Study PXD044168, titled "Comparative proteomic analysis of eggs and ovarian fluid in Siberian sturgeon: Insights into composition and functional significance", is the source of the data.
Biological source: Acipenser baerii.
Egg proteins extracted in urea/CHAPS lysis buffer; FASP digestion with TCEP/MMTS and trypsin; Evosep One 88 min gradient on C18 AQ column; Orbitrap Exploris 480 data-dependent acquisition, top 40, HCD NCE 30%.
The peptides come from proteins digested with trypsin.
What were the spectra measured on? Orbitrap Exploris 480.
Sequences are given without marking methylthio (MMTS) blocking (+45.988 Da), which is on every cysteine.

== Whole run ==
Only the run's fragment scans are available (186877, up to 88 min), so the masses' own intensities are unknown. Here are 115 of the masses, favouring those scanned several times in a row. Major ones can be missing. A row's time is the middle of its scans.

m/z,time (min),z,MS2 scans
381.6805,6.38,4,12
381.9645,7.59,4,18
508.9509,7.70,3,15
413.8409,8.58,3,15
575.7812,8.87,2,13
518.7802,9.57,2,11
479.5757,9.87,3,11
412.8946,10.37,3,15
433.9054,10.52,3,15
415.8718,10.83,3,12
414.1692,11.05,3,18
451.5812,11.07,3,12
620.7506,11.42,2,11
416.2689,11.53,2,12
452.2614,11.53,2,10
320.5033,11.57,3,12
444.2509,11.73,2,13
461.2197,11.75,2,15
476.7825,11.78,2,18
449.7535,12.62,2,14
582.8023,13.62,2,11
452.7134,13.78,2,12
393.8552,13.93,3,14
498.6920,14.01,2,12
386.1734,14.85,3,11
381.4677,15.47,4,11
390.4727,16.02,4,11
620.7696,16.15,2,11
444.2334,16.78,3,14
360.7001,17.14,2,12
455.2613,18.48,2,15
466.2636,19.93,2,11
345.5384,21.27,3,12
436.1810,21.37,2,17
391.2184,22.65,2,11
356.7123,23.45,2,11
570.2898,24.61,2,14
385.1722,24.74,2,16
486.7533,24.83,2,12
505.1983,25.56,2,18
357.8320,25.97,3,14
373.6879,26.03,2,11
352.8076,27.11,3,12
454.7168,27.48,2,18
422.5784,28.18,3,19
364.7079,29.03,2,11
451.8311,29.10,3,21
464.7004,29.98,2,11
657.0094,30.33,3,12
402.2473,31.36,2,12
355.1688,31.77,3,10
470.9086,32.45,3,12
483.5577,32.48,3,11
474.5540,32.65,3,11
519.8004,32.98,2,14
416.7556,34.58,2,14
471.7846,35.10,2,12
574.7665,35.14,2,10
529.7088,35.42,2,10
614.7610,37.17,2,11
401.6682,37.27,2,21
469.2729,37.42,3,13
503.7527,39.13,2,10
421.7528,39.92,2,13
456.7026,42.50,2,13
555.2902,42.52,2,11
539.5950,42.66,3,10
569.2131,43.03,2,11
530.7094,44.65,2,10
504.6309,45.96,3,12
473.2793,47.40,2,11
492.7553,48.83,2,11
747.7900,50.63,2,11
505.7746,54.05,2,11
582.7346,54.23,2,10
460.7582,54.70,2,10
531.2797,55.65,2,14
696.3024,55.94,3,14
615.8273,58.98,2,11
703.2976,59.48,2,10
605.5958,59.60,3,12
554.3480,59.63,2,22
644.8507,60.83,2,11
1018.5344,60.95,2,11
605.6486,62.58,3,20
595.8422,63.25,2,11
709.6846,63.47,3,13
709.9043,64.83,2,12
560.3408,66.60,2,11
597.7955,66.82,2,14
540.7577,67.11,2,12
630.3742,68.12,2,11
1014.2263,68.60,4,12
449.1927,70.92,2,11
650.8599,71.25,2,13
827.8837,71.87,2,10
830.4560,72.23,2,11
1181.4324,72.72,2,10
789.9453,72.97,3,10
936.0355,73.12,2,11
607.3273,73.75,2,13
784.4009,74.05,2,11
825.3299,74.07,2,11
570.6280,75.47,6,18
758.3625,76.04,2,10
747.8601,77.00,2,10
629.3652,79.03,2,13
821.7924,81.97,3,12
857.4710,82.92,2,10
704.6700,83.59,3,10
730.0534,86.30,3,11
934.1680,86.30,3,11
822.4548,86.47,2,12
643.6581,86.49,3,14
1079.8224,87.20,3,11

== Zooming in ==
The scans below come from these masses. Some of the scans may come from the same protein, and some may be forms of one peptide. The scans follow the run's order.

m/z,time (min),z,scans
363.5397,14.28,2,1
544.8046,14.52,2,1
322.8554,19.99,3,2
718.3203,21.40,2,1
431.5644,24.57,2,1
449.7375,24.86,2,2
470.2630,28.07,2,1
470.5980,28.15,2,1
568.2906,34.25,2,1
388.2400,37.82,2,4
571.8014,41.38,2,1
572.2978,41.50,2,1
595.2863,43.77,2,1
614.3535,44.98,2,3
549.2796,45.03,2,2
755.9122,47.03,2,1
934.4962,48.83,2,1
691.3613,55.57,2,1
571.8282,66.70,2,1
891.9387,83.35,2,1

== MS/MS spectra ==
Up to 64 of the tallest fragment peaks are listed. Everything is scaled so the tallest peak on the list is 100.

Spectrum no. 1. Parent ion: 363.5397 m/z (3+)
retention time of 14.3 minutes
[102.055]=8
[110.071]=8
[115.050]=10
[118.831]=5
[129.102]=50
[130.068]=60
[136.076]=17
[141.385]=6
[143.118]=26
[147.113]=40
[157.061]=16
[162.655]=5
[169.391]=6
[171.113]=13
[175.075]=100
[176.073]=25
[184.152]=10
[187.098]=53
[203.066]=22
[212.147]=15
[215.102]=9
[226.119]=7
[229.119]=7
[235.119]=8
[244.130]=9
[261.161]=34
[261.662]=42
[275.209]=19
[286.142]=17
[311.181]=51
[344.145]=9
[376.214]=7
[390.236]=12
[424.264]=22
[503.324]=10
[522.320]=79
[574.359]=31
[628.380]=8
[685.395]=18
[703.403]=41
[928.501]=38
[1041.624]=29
What each peak is:
y1	147.113
y2	275.209
y3	390.236
y4	503.324
y5	574.359
y6	703.403
b2	171.113
b3	286.142
y1-H2O	129.102
y6-H2O	685.395
a2	143.118
int. DVE	344.145
immonium E	102.055
Call: VADVEALDKK with an M+1 precursor (99%)
From: Alpha-1,4 glucan phosphorylase (PYGL, A0AAD8CXU4, Acipenser oxyrinchus)

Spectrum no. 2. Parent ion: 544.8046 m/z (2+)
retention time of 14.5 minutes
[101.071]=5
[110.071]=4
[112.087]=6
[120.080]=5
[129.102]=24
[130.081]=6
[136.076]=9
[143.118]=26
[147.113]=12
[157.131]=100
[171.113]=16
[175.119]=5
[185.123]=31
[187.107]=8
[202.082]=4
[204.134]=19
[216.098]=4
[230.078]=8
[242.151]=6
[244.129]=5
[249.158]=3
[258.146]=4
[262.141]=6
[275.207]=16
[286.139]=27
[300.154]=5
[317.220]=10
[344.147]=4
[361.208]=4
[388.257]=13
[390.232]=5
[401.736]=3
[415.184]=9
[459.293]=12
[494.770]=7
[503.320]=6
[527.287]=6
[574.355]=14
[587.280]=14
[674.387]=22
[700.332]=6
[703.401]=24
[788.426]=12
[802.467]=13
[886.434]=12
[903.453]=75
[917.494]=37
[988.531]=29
What each peak is:
y1	147.113
y2	275.207
y3	390.232
y4	503.320
y5	574.355
y6	703.401
y7	802.467
y7 2+	401.736
y8	917.494
y9	988.531
y9 2+	494.770
b2	171.113
b3	286.139
y1-H2O	129.102
a2	143.118
a3	258.146
int. VEA	300.154
int. DVE	344.147
int. ADVE	415.184
Call: VADVEALDKK with an M+1 precursor (99%)
From: Alpha-1,4 glucan phosphorylase (PYGL, A0AAD8CXU4, Acipenser oxyrinchus)

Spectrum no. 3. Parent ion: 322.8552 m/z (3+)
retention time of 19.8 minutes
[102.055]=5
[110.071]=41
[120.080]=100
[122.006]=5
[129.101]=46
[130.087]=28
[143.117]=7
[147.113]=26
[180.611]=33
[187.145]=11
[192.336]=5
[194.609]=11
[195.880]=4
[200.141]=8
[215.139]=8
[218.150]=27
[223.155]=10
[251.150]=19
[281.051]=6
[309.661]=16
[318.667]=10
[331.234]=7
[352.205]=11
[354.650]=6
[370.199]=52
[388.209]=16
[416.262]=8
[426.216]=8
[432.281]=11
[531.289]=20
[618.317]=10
What each peak is:
y1	147.113
y2	218.150
y3	331.234
y4	432.281
b2	251.150
b3	388.209
b3 2+	194.609
b5 2+	318.667
y1-H2O	129.101
y1-NH3	130.087
y2-H2O	200.141
b3-H2O	370.199
b5-H2O	618.317
b5-H2O 2+	309.661
a2	223.155
int. TL-CO	187.145
int. TL	215.139
immonium H	110.071
immonium F	120.080
Call: HLHFTLAK (99%)
From: Alpha-1,4 glucan phosphorylase (PYGL, A0AAD8CXU4, Acipenser oxyrinchus)

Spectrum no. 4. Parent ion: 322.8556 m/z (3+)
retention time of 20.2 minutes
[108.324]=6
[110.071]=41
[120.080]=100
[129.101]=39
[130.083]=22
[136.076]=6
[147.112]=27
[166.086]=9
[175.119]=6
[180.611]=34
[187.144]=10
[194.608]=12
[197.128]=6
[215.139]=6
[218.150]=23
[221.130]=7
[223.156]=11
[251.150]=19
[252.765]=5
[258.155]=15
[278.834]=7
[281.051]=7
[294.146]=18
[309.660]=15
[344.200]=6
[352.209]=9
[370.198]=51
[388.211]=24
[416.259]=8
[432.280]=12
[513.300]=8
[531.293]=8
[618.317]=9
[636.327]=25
The same precursor as scan 3 and at about the same time. Shared peaks include scan 3's b2, b3, b3 2+, y1, y2 and y4.
What each peak is:
y1	147.112
y2	218.150
y4	432.280
b2	251.150
b3	388.211
b3 2+	194.608
b5	636.327
y1-H2O	129.101
b3-H2O	370.198
b5-H2O	618.317
b5-H2O 2+	309.660
a2	223.156
int. TL-CO	187.144
int. TL-H2O	197.128
int. TL	215.139
immonium H	110.071
immonium F	120.080
Call: HLHFTLAK (99%)
From: Alpha-1,4 glucan phosphorylase (PYGL, A0AAD8CXU4, Acipenser oxyrinchus)

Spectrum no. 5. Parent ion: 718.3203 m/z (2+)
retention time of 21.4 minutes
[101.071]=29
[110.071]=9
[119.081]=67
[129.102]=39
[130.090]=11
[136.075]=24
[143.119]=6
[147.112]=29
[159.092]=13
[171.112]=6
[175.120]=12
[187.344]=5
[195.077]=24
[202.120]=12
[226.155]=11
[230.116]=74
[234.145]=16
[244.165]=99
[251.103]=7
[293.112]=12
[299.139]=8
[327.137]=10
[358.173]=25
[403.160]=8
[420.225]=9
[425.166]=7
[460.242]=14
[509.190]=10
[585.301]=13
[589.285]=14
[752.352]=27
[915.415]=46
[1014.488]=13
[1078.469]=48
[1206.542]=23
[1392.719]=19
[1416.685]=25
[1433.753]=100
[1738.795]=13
What each peak is:
y1	147.112
y2	244.165
y4	460.242
y5	589.285
y6	752.352
y7	915.415
y8	1078.469
y9	1206.542
b2	230.116
b3	358.173
y1-H2O	129.102
y2-H2O	226.155
a2	202.120
int. YE	293.112
int. YY-CO	299.139
int. YY	327.137
int. YETD	509.190
immonium Q	101.071
immonium Y	136.075
Call: TQQYYYETDPK (99%)
From: Alpha-1,4 glucan phosphorylase (PYGL, A0AAD8CXU4, Acipenser oxyrinchus)

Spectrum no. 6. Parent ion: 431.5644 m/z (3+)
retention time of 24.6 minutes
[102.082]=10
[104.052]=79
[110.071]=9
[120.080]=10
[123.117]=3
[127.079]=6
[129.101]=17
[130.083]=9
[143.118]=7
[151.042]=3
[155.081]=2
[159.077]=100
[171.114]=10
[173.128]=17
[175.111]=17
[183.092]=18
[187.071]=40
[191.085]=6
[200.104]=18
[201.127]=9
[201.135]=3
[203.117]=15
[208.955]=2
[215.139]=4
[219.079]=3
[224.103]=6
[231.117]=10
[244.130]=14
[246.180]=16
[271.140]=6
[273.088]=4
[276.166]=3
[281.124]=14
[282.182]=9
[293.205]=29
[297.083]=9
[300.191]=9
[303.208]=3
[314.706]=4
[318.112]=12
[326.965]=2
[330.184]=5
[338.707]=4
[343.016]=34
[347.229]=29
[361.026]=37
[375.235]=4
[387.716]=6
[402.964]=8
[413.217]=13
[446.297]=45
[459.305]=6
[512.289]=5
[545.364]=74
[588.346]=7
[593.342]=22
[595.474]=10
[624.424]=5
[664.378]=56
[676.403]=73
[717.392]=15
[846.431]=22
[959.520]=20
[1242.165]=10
What each peak is:
y4	459.305
y5	588.346
y6	717.392
y7	846.431
y8	959.520
b2	219.079
a2	191.085
immonium M	104.052
Call: MSIIEEEGVKR with an M+2 precursor (85%)
From: Alpha-1,4 glucan phosphorylase (PYGL, A0AAD8CXU4, Acipenser oxyrinchus)

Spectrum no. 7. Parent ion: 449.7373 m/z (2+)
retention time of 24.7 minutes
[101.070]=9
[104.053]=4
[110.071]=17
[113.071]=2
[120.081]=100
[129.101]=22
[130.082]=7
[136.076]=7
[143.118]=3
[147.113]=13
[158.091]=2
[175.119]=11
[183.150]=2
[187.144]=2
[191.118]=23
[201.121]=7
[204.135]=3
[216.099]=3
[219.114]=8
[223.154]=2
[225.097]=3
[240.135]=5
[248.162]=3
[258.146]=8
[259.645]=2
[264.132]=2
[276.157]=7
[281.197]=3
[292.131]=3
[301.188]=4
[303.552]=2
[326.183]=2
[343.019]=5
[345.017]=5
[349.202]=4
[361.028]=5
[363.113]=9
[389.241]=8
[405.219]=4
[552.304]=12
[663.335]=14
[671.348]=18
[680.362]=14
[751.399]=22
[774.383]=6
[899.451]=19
What each peak is:
y1	147.113
y2	276.157
y3	389.241
y4	552.304
y5	680.362
y6	751.399
b2	219.114
y1-H2O	129.101
y2-H2O	258.146
y5-NH3	663.335
a2	191.118
int. QY-CO	264.132
int. QY	292.131
immonium Q	101.070
immonium F	120.081
immonium Y	136.076
Call: FAQYLEK (99%)
From: Alpha-1,4 glucan phosphorylase (PYGL, A0AAD8CXU4, Acipenser oxyrinchus)

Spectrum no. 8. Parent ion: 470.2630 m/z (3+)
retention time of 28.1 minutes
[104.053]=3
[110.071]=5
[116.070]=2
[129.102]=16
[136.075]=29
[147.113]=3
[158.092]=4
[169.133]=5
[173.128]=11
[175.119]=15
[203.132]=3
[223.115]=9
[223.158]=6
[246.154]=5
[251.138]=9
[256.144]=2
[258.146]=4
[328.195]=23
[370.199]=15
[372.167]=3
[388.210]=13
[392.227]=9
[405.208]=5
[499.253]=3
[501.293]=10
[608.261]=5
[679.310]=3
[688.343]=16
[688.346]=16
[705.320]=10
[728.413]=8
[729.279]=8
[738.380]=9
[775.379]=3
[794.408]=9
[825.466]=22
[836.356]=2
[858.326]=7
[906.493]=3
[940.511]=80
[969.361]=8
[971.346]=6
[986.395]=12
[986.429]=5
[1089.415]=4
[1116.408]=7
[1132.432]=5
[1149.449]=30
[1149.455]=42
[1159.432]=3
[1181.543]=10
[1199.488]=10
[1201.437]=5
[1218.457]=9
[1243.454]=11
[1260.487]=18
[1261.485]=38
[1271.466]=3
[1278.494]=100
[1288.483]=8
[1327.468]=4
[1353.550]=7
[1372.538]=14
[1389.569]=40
What each peak is:
y1	147.113
y6	794.408
b3	388.210
b4	501.293
b7	906.493
y1-H2O	129.102
y2-NH3	258.146
b3-H2O	370.199
a2	223.158
immonium H	110.071
immonium Y	136.075
Call: HLHIIYEINQK with an M+1 precursor (50%)
From: Alpha-1,4 glucan phosphorylase (PYGL, A0AAD8CXU4, Acipenser oxyrinchus), if the peptide is right

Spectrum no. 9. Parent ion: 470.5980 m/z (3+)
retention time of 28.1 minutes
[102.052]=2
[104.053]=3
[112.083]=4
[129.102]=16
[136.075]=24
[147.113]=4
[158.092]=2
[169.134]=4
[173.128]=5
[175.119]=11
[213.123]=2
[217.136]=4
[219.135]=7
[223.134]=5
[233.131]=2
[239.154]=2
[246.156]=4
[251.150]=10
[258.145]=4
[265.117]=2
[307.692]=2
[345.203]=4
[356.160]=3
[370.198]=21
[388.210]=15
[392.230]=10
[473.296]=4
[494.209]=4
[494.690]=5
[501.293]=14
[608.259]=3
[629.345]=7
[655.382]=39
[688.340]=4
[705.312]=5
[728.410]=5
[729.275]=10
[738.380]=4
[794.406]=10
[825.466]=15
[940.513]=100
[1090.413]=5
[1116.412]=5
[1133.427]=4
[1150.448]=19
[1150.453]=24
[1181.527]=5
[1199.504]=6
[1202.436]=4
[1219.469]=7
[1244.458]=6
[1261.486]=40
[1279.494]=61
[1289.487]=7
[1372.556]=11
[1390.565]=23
What each peak is:
y1	147.113
y6	794.406
b2	251.150
b3	388.210
b4	501.293
b5 2+	307.692
y1-H2O	129.102
y2-NH3	258.145
b3-H2O	370.198
a4	473.296
immonium Y	136.075
Call: HLHIIYEINQK with an M+2 precursor (99%)
From: Alpha-1,4 glucan phosphorylase (PYGL, A0AAD8CXU4, Acipenser oxyrinchus)

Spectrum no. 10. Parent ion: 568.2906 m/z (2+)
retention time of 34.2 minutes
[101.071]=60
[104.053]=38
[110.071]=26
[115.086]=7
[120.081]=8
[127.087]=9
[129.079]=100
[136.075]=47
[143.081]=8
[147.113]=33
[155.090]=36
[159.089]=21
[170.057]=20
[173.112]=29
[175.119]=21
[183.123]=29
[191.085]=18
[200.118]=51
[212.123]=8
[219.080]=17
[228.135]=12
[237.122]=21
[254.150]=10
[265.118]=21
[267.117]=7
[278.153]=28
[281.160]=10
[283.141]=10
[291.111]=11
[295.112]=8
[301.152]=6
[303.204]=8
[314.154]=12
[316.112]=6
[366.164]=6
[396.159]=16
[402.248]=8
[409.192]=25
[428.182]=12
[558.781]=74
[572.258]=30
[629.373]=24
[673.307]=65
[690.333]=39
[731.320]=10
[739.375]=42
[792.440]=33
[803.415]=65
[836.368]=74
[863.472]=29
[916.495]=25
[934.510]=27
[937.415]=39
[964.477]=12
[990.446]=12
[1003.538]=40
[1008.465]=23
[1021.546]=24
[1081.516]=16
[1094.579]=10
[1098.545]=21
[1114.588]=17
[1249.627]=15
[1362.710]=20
What each peak is:
y1	147.113
y3	303.204
y6	690.333
y7	803.415
y8	916.495
y9	1003.538
b2	219.080
y6-NH3	673.307
b3-H2O	314.154
a2	191.085
precursor-H2O 2+	558.781
int. EEG	316.112
immonium M	104.053
Call: MSIIEEEGVK with an M+1 precursor (99%)
From: Alpha-1,4 glucan phosphorylase (PYGL, A0AAD8CXU4, Acipenser oxyrinchus)

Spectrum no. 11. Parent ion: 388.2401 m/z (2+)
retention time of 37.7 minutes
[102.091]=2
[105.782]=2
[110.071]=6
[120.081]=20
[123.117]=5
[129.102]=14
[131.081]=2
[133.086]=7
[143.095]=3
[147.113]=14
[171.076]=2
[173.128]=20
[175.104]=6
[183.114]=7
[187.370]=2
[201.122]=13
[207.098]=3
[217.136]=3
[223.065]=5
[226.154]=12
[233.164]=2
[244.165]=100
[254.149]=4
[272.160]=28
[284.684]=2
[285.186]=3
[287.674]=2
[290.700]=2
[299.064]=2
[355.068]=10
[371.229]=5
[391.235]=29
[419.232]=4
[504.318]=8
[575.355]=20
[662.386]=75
What each peak is:
y1	147.113
y2	244.165
y3	391.235
y4	504.318
y5	575.355
y6	662.386
b2	201.122
b3	272.160
y1-H2O	129.102
y2-H2O	226.154
b2-H2O	183.114
b3-H2O	254.149
a2	173.128
immonium F	120.081
Call: ISALFPK (99%)
From: Alpha-1,4 glucan phosphorylase (PYGL, A0AAD8CXU4, Acipenser oxyrinchus)

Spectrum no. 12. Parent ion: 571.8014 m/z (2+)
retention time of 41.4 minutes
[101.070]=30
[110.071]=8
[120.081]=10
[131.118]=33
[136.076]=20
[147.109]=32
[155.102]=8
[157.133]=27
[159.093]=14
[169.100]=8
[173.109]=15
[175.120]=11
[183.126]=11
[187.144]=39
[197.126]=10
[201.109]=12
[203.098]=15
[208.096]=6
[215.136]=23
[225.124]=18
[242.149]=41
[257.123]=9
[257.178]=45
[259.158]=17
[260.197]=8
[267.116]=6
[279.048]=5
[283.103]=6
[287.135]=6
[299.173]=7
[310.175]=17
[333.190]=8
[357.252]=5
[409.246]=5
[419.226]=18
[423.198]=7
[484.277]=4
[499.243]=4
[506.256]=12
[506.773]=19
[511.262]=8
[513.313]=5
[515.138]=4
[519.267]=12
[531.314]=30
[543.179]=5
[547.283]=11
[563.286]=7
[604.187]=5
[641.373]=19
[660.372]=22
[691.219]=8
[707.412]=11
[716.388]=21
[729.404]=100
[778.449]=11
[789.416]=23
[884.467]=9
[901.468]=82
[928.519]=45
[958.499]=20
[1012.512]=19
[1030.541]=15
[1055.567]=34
What each peak is:
y1	175.120
y3	333.190
y4	519.267
y6	729.404
y8	901.468
b2	242.149
b3	299.173
y9-H2O 2+	506.256
b2-NH3	225.124
precursor-NH3 2+	563.286
immonium Q	101.070
immonium W	159.093
Call: IQGDPLWSAR (99%)
From: Homocysteine S-methyltransferase 1 isoform X1 (HMT-1, A0AAD8DC82, Acipenser oxyrinchus)

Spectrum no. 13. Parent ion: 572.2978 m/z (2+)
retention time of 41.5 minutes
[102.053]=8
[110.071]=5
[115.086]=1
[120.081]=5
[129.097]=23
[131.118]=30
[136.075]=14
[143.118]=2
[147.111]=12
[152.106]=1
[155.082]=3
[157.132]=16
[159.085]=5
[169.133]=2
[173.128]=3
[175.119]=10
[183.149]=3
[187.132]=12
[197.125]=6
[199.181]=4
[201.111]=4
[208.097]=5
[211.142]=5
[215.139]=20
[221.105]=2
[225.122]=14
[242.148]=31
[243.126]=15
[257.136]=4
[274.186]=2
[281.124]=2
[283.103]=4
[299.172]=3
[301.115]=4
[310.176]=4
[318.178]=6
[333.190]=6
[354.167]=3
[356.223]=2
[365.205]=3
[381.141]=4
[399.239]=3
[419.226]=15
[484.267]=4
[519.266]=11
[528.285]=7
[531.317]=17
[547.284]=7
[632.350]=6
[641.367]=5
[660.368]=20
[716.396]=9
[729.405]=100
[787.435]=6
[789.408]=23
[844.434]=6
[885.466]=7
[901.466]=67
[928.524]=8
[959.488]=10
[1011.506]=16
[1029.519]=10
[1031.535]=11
What each peak is:
y1	175.119
y3	333.190
y4	519.266
y5	632.350
y6	729.405
y6 2+	365.205
y7	844.434
y8	901.466
y9	1029.519
b2	242.148
b3	299.172
y9-H2O	1011.506
b2-NH3	225.122
int. PL-CO	183.149
int. PL	211.142
int. QGD	301.115
Call: IQGDPLWSAR with an M+1 precursor (90%)
From: Homocysteine S-methyltransferase 1 isoform X1 (HMT-1, A0AAD8DC82, Acipenser oxyrinchus)

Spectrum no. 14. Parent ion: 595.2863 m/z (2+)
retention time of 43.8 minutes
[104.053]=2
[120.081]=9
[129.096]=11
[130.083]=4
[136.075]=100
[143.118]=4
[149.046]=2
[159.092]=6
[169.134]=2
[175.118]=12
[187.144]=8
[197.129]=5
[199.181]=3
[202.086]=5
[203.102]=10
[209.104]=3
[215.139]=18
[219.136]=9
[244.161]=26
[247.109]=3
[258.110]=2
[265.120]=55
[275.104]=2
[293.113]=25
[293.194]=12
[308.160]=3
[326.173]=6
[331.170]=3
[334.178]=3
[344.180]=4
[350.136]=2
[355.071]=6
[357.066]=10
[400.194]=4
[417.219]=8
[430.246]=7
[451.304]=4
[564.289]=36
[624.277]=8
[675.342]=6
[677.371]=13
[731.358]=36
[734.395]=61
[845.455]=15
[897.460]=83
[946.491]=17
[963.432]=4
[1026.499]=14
What each peak is:
y1	175.118
y3	417.219
y4	564.289
y5	677.371
y6	734.395
y7	897.460
y8	1026.499
b2	293.113
y3-NH3	400.194
b2-H2O	275.104
a2	265.120
int. YGI	334.178
int. EYG	350.136
immonium F	120.081
immonium Y	136.075
Call: YEYGIFNQR (99%)
From: Alpha-1,4 glucan phosphorylase (PYGL, A0AAD8CXU4, Acipenser oxyrinchus)

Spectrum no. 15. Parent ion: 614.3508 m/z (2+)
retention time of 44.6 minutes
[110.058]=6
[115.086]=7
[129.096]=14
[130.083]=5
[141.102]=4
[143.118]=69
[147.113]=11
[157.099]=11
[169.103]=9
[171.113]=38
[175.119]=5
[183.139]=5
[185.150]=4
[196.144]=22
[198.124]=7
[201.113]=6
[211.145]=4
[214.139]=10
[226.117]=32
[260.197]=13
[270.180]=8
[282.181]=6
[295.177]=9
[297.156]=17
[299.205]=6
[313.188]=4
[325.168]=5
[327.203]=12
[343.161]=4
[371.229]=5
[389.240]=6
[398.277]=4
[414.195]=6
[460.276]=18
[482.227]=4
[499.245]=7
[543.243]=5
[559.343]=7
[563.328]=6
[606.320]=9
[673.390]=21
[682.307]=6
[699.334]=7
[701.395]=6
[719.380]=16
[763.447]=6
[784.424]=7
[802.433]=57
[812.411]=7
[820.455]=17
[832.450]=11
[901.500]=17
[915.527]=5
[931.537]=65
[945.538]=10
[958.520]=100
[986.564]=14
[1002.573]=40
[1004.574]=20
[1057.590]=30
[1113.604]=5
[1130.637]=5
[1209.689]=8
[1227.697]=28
What each peak is:
y1	147.113
y2	260.197
y3	389.240
y4	460.276
y5	559.343
y6	673.390
y7	802.433
y8	901.500
y9	958.520
y10	1057.590
b2	171.113
b3	270.180
b4	327.203
y3-H2O	371.229
y7-H2O	784.424
a2	143.118
precursor	1227.697
int. VG	157.099
int. VEN	343.161
int. ENVA	414.195
Call: GIVGVENVAEIK (99%)
From: Alpha-1,4 glucan phosphorylase (PYGL, A0AAD8CXU4, Acipenser oxyrinchus)

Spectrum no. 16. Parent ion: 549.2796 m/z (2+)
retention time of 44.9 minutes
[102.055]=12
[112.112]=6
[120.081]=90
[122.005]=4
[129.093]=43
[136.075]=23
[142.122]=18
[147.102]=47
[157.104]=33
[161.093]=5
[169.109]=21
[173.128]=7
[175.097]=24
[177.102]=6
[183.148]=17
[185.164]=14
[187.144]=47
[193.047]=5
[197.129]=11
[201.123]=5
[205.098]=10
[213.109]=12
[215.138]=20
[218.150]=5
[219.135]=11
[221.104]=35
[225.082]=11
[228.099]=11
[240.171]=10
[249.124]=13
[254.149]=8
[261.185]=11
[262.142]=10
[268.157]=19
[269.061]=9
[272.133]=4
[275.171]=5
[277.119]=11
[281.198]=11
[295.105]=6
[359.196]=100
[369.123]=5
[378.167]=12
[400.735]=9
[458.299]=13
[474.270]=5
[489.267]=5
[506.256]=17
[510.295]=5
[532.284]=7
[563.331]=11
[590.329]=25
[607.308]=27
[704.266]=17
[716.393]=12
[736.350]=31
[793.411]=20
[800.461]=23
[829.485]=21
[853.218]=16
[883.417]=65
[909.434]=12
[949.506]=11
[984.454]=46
What each peak is:
y2	262.142
y3	359.196
y4	506.256
y5	607.308
y6	736.350
y7	883.417
y8	984.454
b2	215.138
b2-H2O	197.129
a2	187.144
int. TFE	378.167
immonium E	102.055
immonium F	120.081
Call: ITFETFPDK (99%)
From: Alpha-1,4 glucan phosphorylase (PYGL, A0AAD8CXU4, Acipenser oxyrinchus)

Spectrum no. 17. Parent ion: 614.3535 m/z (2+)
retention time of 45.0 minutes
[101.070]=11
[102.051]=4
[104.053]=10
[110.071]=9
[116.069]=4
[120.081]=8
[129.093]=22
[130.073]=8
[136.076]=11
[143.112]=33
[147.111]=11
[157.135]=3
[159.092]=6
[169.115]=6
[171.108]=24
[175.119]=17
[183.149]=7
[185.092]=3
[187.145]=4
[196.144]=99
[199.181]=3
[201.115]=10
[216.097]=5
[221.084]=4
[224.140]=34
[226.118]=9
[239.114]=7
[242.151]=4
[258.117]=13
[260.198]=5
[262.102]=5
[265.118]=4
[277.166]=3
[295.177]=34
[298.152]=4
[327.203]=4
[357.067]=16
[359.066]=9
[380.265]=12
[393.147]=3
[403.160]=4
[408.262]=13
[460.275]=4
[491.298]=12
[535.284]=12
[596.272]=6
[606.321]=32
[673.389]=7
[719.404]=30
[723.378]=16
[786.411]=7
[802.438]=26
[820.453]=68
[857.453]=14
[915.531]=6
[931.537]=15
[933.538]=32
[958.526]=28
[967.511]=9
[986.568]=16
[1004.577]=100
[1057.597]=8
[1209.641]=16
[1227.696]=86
The same precursor as scan 15 and at about the same time. Shared peaks include scan 15's b4, y1, y2, y4, y6, y7, y9 and y10.
What each peak is:
y1	147.111
y2	260.198
y4	460.275
y6	673.389
y7	802.438
y9	958.526
y10	1057.597
b4	327.203
b5-H2O	408.262
precursor	1227.696
Call: GIVGVENVAEIK (90%)
From: Alpha-1,4 glucan phosphorylase (PYGL, A0AAD8CXU4, Acipenser oxyrinchus)

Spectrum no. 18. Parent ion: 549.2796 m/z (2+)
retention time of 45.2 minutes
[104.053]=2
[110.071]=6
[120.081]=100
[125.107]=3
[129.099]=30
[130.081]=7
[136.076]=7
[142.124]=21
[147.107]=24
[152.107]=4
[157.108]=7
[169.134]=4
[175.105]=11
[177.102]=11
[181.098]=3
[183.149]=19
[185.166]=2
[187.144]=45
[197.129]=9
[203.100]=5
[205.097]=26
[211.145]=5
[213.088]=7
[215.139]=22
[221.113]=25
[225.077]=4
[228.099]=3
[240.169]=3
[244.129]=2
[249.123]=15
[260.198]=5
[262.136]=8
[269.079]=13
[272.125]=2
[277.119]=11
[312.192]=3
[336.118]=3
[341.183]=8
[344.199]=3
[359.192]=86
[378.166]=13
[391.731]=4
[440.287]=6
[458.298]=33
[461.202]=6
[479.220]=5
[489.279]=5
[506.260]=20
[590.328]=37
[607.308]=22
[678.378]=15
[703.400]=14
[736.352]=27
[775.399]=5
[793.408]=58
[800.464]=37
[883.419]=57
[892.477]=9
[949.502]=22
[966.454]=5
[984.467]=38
Same precursor as scan 16 and at about the same time. Recurring here: scan 16's b2, y2, y3, y4, y5, y6, y7 and y8.
What each peak is:
y2	262.136
y3	359.192
y4	506.260
y5	607.308
y6	736.352
y7	883.419
y8	984.467
b2	215.139
y2-H2O	244.129
y3-H2O	341.183
y8-H2O	966.454
b2-H2O	197.129
b3-H2O	344.199
a2	187.144
int. PD	213.088
int. TF	249.123
int. FE	277.119
int. TFE	378.166
int. TFPD	461.202
immonium F	120.081
Call: ITFETFPDK (99%)
From: Alpha-1,4 glucan phosphorylase (PYGL, A0AAD8CXU4, Acipenser oxyrinchus)

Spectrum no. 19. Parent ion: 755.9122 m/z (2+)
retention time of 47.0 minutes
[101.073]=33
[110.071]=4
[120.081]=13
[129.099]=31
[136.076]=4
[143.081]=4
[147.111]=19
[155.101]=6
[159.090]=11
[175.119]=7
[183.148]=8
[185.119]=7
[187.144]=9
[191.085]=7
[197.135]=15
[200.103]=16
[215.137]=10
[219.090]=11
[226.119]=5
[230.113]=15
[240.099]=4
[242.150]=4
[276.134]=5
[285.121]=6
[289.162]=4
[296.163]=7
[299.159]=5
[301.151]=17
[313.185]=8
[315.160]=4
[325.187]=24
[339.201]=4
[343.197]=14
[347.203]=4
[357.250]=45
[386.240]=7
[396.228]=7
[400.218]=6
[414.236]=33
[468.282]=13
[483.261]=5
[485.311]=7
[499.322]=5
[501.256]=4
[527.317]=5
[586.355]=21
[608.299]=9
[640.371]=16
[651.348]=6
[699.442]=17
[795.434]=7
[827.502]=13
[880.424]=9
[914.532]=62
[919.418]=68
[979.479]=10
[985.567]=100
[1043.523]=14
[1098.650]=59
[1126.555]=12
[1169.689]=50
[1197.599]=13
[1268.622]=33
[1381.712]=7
What each peak is:
y1	175.119
y5	651.348
y7	880.424
y8	979.479
y9	1126.555
y10	1197.599
y11	1268.622
y12	1381.712
immonium F	120.081
Call: KIAAFVNDESFIR with an M+1 precursor (90%)
From: Alpha-1,4 glucan phosphorylase (PYGL, A0AAD8CXU4, Acipenser oxyrinchus)

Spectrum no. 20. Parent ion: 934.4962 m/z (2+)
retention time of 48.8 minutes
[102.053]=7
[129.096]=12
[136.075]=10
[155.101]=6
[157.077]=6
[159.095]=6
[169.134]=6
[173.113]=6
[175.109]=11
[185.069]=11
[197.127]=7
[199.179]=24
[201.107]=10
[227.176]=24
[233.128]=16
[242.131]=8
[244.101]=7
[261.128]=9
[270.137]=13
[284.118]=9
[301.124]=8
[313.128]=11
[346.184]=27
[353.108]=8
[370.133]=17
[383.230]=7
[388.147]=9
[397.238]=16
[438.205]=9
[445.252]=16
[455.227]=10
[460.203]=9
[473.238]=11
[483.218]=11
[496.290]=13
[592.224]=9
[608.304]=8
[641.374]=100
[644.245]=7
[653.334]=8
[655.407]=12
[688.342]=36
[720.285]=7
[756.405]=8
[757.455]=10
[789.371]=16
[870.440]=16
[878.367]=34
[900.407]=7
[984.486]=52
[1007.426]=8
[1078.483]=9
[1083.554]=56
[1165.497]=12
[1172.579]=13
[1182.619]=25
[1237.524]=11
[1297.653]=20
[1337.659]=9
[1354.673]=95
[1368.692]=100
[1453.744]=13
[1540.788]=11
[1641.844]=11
What each peak is:
y3	346.184
y4	445.252
y6	641.374
y7	756.405
y8	870.440
y9	984.486
y10	1083.554
y11	1182.619
y12	1297.653
y13	1354.673
y14	1453.744
y15	1540.788
b2	227.176
y13-NH3	1337.659
a2	199.179
int. PV-CO	169.134
int. PV	197.127
Call: LITSVGDVVNNDPVVGNR (99%)
From: Alpha-1,4 glucan phosphorylase (PYGL, A0AAD8CXU4, Acipenser oxyrinchus)

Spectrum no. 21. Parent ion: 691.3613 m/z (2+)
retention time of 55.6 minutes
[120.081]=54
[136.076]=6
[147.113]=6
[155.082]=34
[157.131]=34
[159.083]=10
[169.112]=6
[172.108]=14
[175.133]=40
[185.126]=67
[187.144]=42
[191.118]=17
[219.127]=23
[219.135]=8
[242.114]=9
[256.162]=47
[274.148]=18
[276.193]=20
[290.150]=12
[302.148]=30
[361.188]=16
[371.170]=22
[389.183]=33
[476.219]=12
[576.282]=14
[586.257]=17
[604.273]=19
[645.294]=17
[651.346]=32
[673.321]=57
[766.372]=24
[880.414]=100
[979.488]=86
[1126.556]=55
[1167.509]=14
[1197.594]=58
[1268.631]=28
What each peak is:
y5	651.346
y6	766.372
y7	880.414
y8	979.488
y9	1126.556
y10	1197.594
y11	1268.631
b2	185.126
b3	256.162
a2	157.131
int. AAF	290.150
int. FVN	361.188
immonium F	120.081
Call: IAAFVNDESFIR (98%)
From: Alpha-1,4 glucan phosphorylase (PYGL, A0AAD8CXU4, Acipenser oxyrinchus)

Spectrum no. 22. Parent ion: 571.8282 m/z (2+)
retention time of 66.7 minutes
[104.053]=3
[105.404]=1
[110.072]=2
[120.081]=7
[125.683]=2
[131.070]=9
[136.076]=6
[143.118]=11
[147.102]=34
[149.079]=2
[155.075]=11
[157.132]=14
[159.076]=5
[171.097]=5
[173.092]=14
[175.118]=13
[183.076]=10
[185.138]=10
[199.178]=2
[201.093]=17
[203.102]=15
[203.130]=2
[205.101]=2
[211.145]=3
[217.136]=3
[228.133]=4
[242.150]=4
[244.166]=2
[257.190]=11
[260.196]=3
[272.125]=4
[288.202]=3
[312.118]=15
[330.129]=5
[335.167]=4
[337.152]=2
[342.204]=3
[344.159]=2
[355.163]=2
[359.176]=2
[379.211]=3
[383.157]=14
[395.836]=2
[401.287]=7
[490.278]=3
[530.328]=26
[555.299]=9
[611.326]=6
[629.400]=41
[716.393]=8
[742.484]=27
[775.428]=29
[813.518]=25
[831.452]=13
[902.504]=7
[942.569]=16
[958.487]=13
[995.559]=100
What each peak is:
y1	175.118
y2	288.202
y3	401.287
y4	530.328
y5	629.400
y6	742.484
y7	813.518
y8	942.569
b3	330.129
b2-H2O	183.076
b3-H2O	312.118
b4-H2O	383.157
a2	173.092
int. AEA	272.125
int. LVE	342.204
Call: EAEALVELLR (90%)
From: Homocysteine S-methyltransferase 1 isoform X1 (HMT-1, A0AAD8DC82, Acipenser oxyrinchus)

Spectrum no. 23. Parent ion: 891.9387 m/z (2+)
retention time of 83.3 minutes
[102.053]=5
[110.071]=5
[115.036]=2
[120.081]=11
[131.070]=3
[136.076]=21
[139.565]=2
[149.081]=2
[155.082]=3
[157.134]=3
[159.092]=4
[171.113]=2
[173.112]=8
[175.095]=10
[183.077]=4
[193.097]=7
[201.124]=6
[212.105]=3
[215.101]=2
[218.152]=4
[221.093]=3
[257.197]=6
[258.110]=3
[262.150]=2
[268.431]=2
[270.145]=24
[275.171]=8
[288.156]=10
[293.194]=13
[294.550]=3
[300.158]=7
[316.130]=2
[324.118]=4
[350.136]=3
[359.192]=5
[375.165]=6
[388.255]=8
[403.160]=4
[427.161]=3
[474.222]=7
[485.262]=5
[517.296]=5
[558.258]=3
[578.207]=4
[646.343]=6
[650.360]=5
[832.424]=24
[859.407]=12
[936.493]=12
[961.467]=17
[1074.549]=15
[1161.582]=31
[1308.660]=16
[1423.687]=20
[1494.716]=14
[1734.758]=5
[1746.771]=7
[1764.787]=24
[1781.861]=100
What each peak is:
y2	218.152
y3	275.171
y4	388.255
y5	517.296
y6	646.343
y7	832.424
y8	961.467
y9	1074.549
y10	1161.582
y11	1308.660
y12	1423.687
y13	1494.716
b3	288.156
b4	359.192
b5	474.222
y2-NH3	201.124
b3-H2O	270.145
precursor	1781.861
int. LG	171.113
int. LAD	300.158
int. EW	316.130
int. DFS	350.136
int. LEWE	558.258
immonium F	120.081
immonium W	159.092
Call: SSLADFSLEWEELGAK with an M+1 precursor (99%)
From: Homocysteine S-methyltransferase 1 isoform X1 (HMT-1, A0AAD8DC82, Acipenser oxyrinchus)

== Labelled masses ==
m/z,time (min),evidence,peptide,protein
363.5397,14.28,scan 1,VADVEALDKK with an M+1 precursor,PYGL
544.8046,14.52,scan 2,VADVEALDKK with an M+1 precursor,PYGL
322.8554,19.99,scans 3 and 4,HLHFTLAK,PYGL
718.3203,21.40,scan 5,TQQYYYETDPK,PYGL
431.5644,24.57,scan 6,MSIIEEEGVKR with an M+2 precursor,PYGL
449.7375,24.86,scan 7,FAQYLEK,PYGL
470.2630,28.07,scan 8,HLHIIYEINQK with an M+1 precursor (uncertain),"PYGL, if the peptide is right"
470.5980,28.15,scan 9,HLHIIYEINQK with an M+2 precursor,PYGL
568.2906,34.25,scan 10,MSIIEEEGVK with an M+1 precursor,PYGL
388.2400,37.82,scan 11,ISALFPK,PYGL
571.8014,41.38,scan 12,IQGDPLWSAR,HMT-1
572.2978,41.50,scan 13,IQGDPLWSAR with an M+1 precursor,HMT-1
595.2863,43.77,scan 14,YEYGIFNQR,PYGL
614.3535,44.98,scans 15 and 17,GIVGVENVAEIK,PYGL
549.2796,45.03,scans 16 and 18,ITFETFPDK,PYGL
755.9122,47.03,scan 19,KIAAFVNDESFIR with an M+1 precursor,PYGL
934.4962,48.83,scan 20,LITSVGDVVNNDPVVGNR,PYGL
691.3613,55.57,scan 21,IAAFVNDESFIR,PYGL
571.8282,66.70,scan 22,EAEALVELLR,HMT-1
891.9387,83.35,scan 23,SSLADFSLEWEELGAK with an M+1 precursor,HMT-1

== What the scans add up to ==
- Scans 1, 2, 3, 4, 5, 6, 7, 9, 10, 11, 14, 15, 16, 17, 18, 19, 20 and 21: 14 peptides of Alpha-1,4 glucan phosphorylase (PYGL, A0AAD8CXU4, Acipenser oxyrinchus). These scans cover residues 18-29, 35-42, 71-81, 162-170, 320-328, 395-405, 410-416, 424-434, 516-528, 541-547, 618-635 and 711-720 of its 856 residues. Scan 8 may belong here too.
- Scans 12, 13, 22 and 23: 3 peptides of Homocysteine S-methyltransferase 1 isoform X1 (HMT-1, A0AAD8DC82, Acipenser oxyrinchus). These scans cover residues 23-32, 170-179 and 270-285 of its 317 residues.